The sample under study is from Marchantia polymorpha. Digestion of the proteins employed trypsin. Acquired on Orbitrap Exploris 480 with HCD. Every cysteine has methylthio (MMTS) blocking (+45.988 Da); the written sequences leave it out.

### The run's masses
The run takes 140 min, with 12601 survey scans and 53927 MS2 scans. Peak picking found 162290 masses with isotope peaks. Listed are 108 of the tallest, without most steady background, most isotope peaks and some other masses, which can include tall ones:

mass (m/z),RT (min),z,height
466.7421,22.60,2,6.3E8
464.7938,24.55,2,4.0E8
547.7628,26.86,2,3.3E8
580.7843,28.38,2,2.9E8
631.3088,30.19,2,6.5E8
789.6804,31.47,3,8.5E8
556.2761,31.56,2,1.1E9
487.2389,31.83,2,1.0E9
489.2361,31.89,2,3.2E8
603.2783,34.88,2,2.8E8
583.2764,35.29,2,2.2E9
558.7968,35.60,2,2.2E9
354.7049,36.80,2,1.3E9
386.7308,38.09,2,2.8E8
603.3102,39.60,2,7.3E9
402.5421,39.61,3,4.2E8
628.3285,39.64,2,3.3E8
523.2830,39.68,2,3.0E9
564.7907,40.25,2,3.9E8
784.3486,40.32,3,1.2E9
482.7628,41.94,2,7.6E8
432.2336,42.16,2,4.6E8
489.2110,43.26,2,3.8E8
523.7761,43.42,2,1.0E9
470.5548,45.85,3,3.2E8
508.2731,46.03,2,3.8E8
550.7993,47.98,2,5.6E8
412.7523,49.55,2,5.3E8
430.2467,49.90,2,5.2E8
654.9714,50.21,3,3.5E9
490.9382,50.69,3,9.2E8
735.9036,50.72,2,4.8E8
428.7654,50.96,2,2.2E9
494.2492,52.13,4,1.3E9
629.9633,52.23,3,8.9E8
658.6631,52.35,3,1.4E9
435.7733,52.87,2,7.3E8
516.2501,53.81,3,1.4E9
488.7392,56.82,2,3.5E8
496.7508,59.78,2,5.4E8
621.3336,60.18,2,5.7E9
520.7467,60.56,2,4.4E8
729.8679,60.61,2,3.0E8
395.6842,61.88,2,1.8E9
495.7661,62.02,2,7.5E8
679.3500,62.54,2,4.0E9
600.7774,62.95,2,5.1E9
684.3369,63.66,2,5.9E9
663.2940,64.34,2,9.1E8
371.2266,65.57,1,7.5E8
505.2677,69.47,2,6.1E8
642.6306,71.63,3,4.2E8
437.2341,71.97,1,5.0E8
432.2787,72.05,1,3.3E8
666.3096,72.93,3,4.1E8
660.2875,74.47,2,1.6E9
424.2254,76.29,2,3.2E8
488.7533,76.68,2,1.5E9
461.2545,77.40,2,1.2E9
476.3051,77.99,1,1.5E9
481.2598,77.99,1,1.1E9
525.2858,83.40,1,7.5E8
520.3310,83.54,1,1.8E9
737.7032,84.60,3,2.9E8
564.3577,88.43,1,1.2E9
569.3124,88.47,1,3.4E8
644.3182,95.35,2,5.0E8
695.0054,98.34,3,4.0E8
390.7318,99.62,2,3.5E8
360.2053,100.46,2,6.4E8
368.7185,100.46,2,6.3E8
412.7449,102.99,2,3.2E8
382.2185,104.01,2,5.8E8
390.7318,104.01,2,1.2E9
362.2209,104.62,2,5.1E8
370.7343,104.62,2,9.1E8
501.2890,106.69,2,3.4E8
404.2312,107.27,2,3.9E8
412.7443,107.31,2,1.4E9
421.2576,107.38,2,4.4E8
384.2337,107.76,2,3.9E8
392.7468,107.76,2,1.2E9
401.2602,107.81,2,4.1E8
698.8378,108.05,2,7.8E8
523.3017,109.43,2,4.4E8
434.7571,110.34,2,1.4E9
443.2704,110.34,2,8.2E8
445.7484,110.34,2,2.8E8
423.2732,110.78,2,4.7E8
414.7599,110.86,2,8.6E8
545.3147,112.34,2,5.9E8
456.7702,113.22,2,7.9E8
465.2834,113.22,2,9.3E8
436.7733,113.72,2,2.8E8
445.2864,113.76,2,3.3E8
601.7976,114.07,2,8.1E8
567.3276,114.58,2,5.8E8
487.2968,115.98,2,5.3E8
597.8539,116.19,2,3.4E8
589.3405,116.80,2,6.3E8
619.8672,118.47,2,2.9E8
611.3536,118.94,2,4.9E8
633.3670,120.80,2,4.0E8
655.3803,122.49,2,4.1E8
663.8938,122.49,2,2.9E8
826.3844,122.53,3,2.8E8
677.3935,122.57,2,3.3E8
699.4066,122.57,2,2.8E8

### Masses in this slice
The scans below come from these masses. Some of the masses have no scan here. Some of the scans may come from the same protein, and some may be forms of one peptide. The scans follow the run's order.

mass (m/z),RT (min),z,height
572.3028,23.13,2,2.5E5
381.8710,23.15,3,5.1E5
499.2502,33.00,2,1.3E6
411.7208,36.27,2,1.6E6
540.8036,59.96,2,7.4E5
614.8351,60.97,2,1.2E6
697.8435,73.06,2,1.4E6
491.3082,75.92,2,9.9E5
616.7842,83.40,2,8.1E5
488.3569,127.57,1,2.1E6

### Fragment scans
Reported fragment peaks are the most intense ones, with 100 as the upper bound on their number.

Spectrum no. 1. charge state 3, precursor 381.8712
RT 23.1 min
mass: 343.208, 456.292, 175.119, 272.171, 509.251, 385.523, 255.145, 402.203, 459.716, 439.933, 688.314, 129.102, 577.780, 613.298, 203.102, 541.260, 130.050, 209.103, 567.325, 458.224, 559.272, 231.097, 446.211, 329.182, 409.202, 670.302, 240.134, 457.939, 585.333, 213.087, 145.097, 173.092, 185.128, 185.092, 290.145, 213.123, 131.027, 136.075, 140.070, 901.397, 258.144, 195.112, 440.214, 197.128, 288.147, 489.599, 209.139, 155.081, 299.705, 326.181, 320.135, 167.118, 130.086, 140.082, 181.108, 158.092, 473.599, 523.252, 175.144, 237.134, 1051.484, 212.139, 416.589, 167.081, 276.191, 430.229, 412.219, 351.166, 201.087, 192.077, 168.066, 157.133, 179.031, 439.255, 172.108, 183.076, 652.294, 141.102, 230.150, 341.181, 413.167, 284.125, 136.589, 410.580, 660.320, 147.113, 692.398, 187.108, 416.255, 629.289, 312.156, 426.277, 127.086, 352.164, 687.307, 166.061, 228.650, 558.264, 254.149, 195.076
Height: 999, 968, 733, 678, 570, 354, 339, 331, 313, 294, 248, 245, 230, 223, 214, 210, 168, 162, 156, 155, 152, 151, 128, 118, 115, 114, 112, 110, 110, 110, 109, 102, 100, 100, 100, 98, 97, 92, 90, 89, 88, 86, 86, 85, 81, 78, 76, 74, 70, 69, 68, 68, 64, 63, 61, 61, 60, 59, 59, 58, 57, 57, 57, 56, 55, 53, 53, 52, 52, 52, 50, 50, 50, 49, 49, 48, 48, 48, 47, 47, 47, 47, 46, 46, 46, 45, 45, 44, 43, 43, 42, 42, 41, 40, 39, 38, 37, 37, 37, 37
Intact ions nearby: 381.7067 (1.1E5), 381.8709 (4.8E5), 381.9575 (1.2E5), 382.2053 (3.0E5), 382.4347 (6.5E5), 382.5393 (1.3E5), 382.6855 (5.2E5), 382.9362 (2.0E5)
Candidates, best first:
1. KEAETEIAPR	near certain, 99%
Source protein: Uncharacterized protein (AXG93_2018s1220, A0A176WFA4)
Annotation: y1 at 175.119, y2 at 272.171, y2 2+ at 136.589, y3 at 343.208, y3 2+ at 172.108, y4 at 456.292, y4 2+ at 228.650, y5 at 585.333, b2 at 258.144, b3 at 329.182, b4 at 458.224, b5 at 559.272, b6 at 688.314, y1-NH3 at 158.092, y2-NH3 at 255.145, y3-NH3 at 326.181, y5-H2O at 567.325, b2-H2O at 240.134, b3-NH3 at 312.156, b4-H2O at 440.214, b5-H2O at 541.260, b6-H2O at 670.302, a2 at 230.150, a4 at 430.229, a6 at 660.320, int IA-CO at 157.133, int EA-CO at 173.092, int EA-H2O at 183.076, int IA at 185.128, int EA at 201.087, int ET-CO at 203.102, int ET-H2O at 213.087, int ET at 231.097

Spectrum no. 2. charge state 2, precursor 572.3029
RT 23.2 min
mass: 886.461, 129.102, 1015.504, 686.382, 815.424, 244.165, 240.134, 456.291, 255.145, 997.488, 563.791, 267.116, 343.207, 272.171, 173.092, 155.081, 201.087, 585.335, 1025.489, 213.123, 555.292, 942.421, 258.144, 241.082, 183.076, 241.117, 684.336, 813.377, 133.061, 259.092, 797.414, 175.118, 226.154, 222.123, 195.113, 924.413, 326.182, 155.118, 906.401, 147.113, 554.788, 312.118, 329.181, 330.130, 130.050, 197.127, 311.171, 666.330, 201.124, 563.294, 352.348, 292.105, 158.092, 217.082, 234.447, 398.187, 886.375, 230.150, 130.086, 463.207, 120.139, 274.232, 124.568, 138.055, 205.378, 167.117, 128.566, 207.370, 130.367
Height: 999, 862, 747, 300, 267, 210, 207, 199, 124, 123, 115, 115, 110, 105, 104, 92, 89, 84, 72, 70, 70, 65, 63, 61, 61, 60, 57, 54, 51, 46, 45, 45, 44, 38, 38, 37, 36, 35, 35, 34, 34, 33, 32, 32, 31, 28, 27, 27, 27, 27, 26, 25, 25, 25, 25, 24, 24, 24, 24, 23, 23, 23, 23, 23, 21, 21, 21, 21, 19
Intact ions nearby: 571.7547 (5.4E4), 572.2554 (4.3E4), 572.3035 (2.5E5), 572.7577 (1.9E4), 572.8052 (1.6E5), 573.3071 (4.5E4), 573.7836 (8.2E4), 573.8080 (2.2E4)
Same neutral mass as scan 1, in a different charge state and at about the same time. Recurring here: scan 1's b2, b3, y1, y2, y3, y4 and y5.
Candidates, best first:
1. KEAETEIAPR	near certain, 99%
Source protein: Uncharacterized protein (AXG93_2018s1220, A0A176WFA4)
Annotation: y1 at 175.118, y2 at 272.171, y3 at 343.207, y4 at 456.291, y5 at 585.335, y6 at 686.382, y7 at 815.424, y8 at 886.461, y9 at 1015.504, b2 at 258.144, b3 at 329.181, y1-NH3 at 158.092, y2-NH3 at 255.145, y3-NH3 at 326.182, y7-H2O at 797.414, y9-H2O at 997.488, b2-H2O at 240.134, b2-NH3 at 241.117, b3-H2O at 311.171, a2 at 230.150, parent-H2O 2+ at 563.294, parent-NH3 2+ at 563.791, int EA-CO at 173.092, int EA-H2O at 183.076, int EA at 201.087, int EAE-H2O at 312.118, int EAE at 330.130

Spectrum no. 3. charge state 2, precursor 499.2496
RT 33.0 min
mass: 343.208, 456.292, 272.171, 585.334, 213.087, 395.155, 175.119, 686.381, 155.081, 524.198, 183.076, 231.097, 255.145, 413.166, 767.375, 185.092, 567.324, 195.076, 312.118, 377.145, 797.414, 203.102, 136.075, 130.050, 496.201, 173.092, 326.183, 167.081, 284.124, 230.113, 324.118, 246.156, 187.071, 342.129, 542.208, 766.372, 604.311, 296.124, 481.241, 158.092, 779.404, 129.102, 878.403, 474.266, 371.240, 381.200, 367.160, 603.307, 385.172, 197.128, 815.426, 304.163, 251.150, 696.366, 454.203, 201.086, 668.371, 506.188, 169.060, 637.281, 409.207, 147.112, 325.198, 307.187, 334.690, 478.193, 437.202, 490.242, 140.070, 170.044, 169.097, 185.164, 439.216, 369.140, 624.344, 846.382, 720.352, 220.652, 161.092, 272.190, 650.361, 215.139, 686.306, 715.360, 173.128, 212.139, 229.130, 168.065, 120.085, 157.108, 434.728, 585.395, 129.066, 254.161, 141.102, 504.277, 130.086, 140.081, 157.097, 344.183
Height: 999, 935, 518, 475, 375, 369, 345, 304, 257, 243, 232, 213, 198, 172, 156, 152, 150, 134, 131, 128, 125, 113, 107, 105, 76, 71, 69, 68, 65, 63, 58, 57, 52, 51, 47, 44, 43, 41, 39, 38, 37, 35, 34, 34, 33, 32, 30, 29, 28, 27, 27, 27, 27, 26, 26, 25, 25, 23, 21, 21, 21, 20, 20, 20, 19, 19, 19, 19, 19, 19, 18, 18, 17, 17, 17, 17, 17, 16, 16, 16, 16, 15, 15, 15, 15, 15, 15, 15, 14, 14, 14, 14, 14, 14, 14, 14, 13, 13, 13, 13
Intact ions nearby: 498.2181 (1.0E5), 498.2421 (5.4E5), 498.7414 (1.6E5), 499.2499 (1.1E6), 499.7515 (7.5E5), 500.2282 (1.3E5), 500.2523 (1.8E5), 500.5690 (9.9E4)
Compared with scan 2, this peptide measures about 146.11 Da lighter. Recurring here: scan 2's y1, y2, y3, y4, y5 and y6.
Candidates, best first:
1. EAE(-h2o)TEIAPR	toss-up, 55%
2. EAET(-h2o)EIAPR	long shot, 35%
The site of the modification is ambiguous.
Source protein: Uncharacterized protein (AXG93_2018s1220, A0A176WFA4)
Annotation (first sequence): y1 at 175.119, y2 at 272.171, y3 at 343.208, y4 at 456.292, y5 at 585.334, y6 at 686.381, y7 at 797.414, y8 2+ at 434.728, b2 at 201.086, b3 at 312.118, b4 at 413.166, b5 at 542.208, y1-H2O at 157.108, y1-NH3 at 158.092, y2-H2O at 254.161, y2-NH3 at 255.145, y3-H2O at 325.198, y3-NH3 at 326.183, y5-H2O at 567.324, y6-H2O at 668.371, y6-H2O 2+ at 334.690, y7-H2O at 779.404, b2-H2O at 183.076, b4-H2O at 395.155, b5-H2O at 524.198, b6-H2O at 637.281, a2 at 173.092, a3 at 284.124, a4 at 385.172, parent-H2O 2+ at 490.242, int AP-CO at 141.102, int AP at 169.097, int E(-h2o)T-CO at 185.092, int E(-h2o)T-H2O at 195.076, int TE-CO at 203.102, int E(-h2o)T at 213.087, int TE at 231.097, int E(-h2o)TE-H2O at 324.118, int E(-h2o)TE at 342.129, int TEI at 344.183

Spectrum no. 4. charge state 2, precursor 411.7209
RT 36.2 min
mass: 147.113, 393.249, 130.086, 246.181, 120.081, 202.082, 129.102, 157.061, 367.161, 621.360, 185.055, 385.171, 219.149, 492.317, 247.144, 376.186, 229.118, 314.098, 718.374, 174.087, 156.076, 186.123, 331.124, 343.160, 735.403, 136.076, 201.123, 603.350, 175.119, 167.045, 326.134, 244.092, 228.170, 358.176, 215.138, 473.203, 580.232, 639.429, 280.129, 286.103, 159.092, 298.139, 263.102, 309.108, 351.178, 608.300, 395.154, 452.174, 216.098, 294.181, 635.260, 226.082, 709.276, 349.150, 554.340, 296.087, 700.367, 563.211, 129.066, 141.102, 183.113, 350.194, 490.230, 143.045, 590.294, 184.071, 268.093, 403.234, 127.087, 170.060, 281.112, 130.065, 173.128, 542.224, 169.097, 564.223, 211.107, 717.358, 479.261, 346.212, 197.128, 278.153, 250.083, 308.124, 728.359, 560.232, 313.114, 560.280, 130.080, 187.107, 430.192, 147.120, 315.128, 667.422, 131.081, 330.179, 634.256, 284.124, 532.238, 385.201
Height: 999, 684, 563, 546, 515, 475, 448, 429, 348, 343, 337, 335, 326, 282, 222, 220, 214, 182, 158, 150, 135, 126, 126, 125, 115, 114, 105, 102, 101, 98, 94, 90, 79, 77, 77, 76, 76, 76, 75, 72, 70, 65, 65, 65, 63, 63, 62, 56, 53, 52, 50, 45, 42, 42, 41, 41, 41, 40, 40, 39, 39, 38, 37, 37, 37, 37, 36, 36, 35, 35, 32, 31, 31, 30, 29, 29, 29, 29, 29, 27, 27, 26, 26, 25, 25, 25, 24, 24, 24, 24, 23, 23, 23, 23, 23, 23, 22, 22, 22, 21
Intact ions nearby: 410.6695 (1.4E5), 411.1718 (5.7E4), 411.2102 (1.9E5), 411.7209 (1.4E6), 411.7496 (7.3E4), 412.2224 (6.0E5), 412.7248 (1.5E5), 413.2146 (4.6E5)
Candidates, best first:
1. SNEVFVK	near certain, 99%
Source protein: Fructose-1,6-bisphosphatase, cytosolic (AXG93_4491s1030, A0A176WS00)
Annotation: y1 at 147.113, y2 at 246.181, y3 at 393.249, y4 at 492.317, y5 at 621.360, y6 at 735.403, b2 at 202.082, b3 at 331.124, b4 at 430.192, y1-H2O at 129.102, y1-NH3 at 130.086, y2-H2O at 228.170, y5-H2O at 603.350, y6-NH3 at 718.374, b2-H2O at 184.071, b2-NH3 at 185.055, b3-H2O at 313.114, b3-NH3 at 314.098, b5-NH3 at 560.232, a2 at 174.087, int EV-CO at 201.123, int EV-H2O at 211.107, int NE-CO at 216.098, int VF-CO at 219.149, int NE-H2O at 226.082, int EV at 229.118, int NE at 244.092, int VF at 247.144, int NEV at 343.160, int VFV at 346.212, int EVF-H2O at 358.176, int EVF at 376.186, int NEVF at 490.230, imm(F) at 120.081

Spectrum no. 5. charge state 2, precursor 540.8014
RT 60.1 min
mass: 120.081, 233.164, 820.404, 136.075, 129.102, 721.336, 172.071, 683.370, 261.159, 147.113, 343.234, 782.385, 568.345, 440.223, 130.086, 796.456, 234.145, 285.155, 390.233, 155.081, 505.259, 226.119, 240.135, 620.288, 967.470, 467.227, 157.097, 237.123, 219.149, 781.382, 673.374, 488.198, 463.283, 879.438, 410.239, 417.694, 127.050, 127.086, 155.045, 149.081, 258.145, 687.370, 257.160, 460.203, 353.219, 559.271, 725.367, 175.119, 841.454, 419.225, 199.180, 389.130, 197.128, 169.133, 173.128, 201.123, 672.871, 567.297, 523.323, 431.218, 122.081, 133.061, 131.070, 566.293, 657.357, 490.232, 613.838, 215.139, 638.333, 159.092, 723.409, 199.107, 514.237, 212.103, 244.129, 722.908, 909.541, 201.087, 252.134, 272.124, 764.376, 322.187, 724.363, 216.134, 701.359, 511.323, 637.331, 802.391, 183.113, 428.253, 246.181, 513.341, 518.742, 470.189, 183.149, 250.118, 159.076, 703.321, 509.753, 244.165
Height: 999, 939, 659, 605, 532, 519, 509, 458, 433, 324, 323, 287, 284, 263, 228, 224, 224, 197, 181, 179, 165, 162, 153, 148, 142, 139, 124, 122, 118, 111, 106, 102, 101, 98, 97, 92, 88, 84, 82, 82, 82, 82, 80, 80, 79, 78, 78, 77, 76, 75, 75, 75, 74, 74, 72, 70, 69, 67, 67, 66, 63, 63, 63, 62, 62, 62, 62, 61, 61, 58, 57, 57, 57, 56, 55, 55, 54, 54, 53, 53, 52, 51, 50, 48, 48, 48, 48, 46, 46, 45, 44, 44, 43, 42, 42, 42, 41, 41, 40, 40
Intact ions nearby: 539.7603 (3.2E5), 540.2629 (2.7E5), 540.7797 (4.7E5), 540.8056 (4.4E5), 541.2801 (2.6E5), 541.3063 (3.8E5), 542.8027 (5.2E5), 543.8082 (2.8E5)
Candidates, best first:
1. GNLLDGPAPVK	very likely, 90%
Source protein: Protein kinase domain-containing protein (Mp_1g19400, A0AAF6ARW1)
Annotation: y1 at 147.113, y2 at 246.181, y3 at 343.234, y5 at 511.323, y6 at 568.345, y7 at 683.370, y8 at 796.456, y9 at 909.541, b2 at 172.071, b3 at 285.155, y1-H2O at 129.102, y1-NH3 at 130.086, b2-NH3 at 155.045, a3 at 257.160, int GPA at 226.119

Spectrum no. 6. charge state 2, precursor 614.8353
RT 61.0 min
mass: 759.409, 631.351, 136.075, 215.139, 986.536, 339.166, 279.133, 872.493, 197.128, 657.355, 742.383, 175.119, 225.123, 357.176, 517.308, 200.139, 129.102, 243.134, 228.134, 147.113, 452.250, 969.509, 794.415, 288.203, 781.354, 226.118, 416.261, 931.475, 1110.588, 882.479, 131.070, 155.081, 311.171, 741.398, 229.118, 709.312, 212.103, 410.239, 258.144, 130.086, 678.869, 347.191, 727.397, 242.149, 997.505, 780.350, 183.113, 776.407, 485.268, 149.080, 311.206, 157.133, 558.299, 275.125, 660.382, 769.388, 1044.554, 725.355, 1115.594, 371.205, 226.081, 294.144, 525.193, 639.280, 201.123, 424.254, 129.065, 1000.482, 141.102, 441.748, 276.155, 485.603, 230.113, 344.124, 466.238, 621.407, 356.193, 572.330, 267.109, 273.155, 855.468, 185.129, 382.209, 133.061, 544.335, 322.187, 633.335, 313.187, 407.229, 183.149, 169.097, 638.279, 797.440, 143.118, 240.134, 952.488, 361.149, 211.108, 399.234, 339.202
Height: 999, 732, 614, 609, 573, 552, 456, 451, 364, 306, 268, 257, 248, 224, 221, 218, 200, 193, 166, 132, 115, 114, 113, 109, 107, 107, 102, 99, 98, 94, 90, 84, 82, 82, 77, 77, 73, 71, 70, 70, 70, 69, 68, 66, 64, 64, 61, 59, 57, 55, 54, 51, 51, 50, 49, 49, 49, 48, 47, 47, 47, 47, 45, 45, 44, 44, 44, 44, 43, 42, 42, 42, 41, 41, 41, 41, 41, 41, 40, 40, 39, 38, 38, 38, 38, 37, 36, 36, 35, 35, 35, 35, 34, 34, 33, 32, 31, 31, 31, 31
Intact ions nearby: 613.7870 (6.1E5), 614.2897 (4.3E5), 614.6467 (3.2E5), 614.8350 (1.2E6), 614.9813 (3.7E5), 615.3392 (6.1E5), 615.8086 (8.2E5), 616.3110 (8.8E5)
Candidates, best first:
1. ELNLQNTQLR	near certain, 99%
Source protein: Protein kinase domain-containing protein (Mp_1g19400, A0AAF6ARW1)
Annotation: y1 at 175.119, y2 at 288.203, y3 at 416.261, y4 at 517.308, y5 at 631.351, y6 at 759.409, y7 at 872.493, y8 at 986.536, b2 at 243.134, b3 at 357.176, y3-NH3 at 399.234, y6-H2O at 741.398, y6-NH3 at 742.383, y6-H2O 2+ at 371.205, y7-NH3 at 855.468, y8-NH3 at 969.509, b2-H2O at 225.123, b3-H2O at 339.166, b4-H2O at 452.250, a2 at 215.139, int LN-CO at 200.139, int TQ-H2O at 212.103, int LN at 228.134, int TQ at 230.113, int LQ at 242.149, int NLQ at 356.193

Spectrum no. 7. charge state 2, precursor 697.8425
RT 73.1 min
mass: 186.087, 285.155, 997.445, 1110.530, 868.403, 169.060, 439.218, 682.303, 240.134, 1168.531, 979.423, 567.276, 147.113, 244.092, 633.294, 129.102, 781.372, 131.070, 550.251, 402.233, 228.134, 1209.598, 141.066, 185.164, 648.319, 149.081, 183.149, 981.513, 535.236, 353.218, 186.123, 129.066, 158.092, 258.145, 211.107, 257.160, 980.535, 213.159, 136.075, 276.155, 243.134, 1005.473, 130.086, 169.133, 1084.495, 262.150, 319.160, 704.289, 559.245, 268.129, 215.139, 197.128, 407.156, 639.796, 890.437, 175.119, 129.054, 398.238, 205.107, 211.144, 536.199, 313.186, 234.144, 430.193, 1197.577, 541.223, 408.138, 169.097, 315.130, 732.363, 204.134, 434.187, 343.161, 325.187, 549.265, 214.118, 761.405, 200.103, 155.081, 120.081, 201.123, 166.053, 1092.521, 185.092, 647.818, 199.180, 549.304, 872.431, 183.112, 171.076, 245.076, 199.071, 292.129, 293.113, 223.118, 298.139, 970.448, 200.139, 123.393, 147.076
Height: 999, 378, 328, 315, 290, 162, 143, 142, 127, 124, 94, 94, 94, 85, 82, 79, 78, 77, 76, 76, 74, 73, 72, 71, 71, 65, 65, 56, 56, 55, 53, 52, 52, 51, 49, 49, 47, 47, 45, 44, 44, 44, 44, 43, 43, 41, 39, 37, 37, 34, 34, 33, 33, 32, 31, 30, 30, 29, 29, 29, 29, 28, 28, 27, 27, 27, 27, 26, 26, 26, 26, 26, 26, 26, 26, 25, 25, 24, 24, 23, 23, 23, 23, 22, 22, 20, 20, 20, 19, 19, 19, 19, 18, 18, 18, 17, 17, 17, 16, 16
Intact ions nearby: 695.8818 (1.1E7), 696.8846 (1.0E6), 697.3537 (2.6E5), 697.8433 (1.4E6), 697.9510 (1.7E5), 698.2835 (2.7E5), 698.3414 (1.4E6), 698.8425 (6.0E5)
Candidates, best first:
1. ANVLESVDQYEK	near certain, 99%
Source protein: Methyltransferase (AXG93_3005s1130, A0A176WLD1)
Annotation: y1 at 147.113, y2 at 276.155, y3 at 439.218, y4 at 567.276, y5 at 682.303, y6 at 781.372, y7 at 868.403, y8 at 997.445, y9 at 1110.530, y10 at 1209.598, b2 at 186.087, b3 at 285.155, b4 at 398.238, y1-H2O at 129.102, y1-NH3 at 130.086, y2-H2O at 258.145, y4-H2O at 549.265, y4-NH3 at 550.251, y9-H2O at 1092.521, b2-NH3 at 169.060, b3-NH3 at 268.129, a2 at 158.092, a3 at 257.160, int VL-CO at 185.164, int NV-CO at 186.123, int VL at 213.159, int NV at 214.118, int LE-CO at 215.139, int LE at 243.134, int DQ at 244.092, int QY at 292.129, int YE at 293.113, int VDQ at 343.161, int DQY at 407.156, int SVDQ at 430.193, int DQYE at 536.199, imm(Y) at 136.075

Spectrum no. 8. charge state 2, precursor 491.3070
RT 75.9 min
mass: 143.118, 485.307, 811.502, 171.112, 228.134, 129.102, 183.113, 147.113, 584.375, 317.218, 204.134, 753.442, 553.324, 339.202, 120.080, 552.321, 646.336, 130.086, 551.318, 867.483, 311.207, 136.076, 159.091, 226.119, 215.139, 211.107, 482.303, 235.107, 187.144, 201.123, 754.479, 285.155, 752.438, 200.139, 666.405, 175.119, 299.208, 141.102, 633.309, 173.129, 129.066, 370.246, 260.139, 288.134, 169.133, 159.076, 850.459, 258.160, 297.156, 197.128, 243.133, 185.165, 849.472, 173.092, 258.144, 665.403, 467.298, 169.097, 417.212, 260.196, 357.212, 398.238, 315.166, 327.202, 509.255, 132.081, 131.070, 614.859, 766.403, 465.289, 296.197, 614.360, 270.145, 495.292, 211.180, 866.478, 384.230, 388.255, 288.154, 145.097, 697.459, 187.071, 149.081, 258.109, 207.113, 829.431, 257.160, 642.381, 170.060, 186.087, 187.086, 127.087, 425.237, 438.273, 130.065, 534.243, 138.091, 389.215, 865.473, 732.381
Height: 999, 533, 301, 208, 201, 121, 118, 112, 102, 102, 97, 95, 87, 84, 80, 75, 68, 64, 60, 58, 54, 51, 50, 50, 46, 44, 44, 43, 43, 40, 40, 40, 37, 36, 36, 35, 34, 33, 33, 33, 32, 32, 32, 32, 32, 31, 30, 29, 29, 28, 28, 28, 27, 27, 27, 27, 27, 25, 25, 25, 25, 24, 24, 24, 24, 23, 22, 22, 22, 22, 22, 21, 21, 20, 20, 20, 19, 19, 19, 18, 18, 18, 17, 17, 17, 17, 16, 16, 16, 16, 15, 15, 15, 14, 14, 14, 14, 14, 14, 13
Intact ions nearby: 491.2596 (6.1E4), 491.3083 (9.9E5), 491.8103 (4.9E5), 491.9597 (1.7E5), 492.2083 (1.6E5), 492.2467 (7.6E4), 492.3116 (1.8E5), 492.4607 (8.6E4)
Candidates, best first:
1. GIGGLVPAGLK	near certain, 99%
Source protein: Protein kinase domain-containing protein (Mp_1g19400, A0AAF6ARW1)
Annotation: y1 at 147.113, y2 at 260.196, y3 at 317.218, y4 at 388.255, y5 at 485.307, y6 at 584.375, y7 at 697.459, y8 at 754.479, y9 at 811.502, b2 at 171.112, b3 at 228.134, b4 at 285.155, b5 at 398.238, b8 at 665.403, y1-H2O at 129.102, y1-NH3 at 130.086, y3-H2O at 299.208, y4-H2O at 370.246, a2 at 143.118, a3 at 200.139, a4 at 257.160, parent-H2O 2+ at 482.303, int AG at 129.066, int PA-CO at 141.102, int PA at 169.097, int VP-CO at 169.133, int VP at 197.128, int PAG at 226.119, int GGLV at 327.202, int PAGL at 339.202

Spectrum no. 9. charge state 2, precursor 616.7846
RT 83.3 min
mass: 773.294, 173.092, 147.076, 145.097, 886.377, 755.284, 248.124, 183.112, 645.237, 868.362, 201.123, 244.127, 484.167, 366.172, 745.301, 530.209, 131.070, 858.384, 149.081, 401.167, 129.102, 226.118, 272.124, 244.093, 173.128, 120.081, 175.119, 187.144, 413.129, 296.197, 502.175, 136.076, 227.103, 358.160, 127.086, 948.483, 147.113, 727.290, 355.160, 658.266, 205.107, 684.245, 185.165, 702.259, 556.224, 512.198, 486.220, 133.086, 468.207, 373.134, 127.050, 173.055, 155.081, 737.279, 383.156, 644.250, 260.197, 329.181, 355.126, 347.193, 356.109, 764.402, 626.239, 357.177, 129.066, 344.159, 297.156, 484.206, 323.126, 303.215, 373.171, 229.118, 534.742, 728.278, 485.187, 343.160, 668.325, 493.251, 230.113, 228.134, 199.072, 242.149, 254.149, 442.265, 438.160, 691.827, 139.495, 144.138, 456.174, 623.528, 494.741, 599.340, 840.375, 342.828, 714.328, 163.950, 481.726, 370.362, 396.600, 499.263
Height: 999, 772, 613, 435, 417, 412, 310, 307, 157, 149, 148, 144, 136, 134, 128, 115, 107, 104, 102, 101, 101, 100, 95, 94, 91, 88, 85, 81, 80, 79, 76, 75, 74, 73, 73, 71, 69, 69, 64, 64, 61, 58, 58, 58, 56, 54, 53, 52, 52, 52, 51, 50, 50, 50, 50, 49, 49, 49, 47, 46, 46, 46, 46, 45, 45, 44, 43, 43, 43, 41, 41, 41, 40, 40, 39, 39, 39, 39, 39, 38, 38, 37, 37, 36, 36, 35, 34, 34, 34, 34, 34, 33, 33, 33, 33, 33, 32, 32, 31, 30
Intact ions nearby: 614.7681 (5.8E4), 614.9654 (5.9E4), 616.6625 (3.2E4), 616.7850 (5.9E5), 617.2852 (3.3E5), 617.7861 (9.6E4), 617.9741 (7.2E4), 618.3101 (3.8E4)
Candidates, best first: not identified

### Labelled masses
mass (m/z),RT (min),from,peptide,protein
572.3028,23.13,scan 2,KEAETEIAPR,Uncharacterized protein (A0A176WFA4)
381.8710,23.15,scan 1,KEAETEIAPR,Uncharacterized protein (A0A176WFA4)
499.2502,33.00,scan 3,EAE(-h2o)TEIAPR (site uncertain),Uncharacterized protein (A0A176WFA4)
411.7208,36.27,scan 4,SNEVFVK,"Fructose-1,6-bisphosphatase, cytosolic (A0A176WS00)"
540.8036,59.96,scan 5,GNLLDGPAPVK,Protein kinase domain-containing protein (A0AAF6ARW1)
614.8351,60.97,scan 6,ELNLQNTQLR,Protein kinase domain-containing protein (A0AAF6ARW1)
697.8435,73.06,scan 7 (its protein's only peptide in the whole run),ANVLESVDQYEK,Methyltransferase (A0A176WLD1) (rests on one peptide)
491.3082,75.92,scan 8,GIGGLVPAGLK,Protein kinase domain-containing protein (A0AAF6ARW1)
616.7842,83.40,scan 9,not assigned,-
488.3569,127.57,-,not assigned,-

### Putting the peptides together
- Scans 1, 2 and 3: 2 peptides of Uncharacterized protein (AXG93_2018s1220, A0A176WFA4). These scans cover residues 160-169 of its 183 residues.
- Scans 5, 6 and 8: 3 peptides of Protein kinase domain-containing protein (Mp_1g19400, A0AAF6ARW1). These scans cover residues 204-214, 218-227 and 489-499 of its 1066 residues.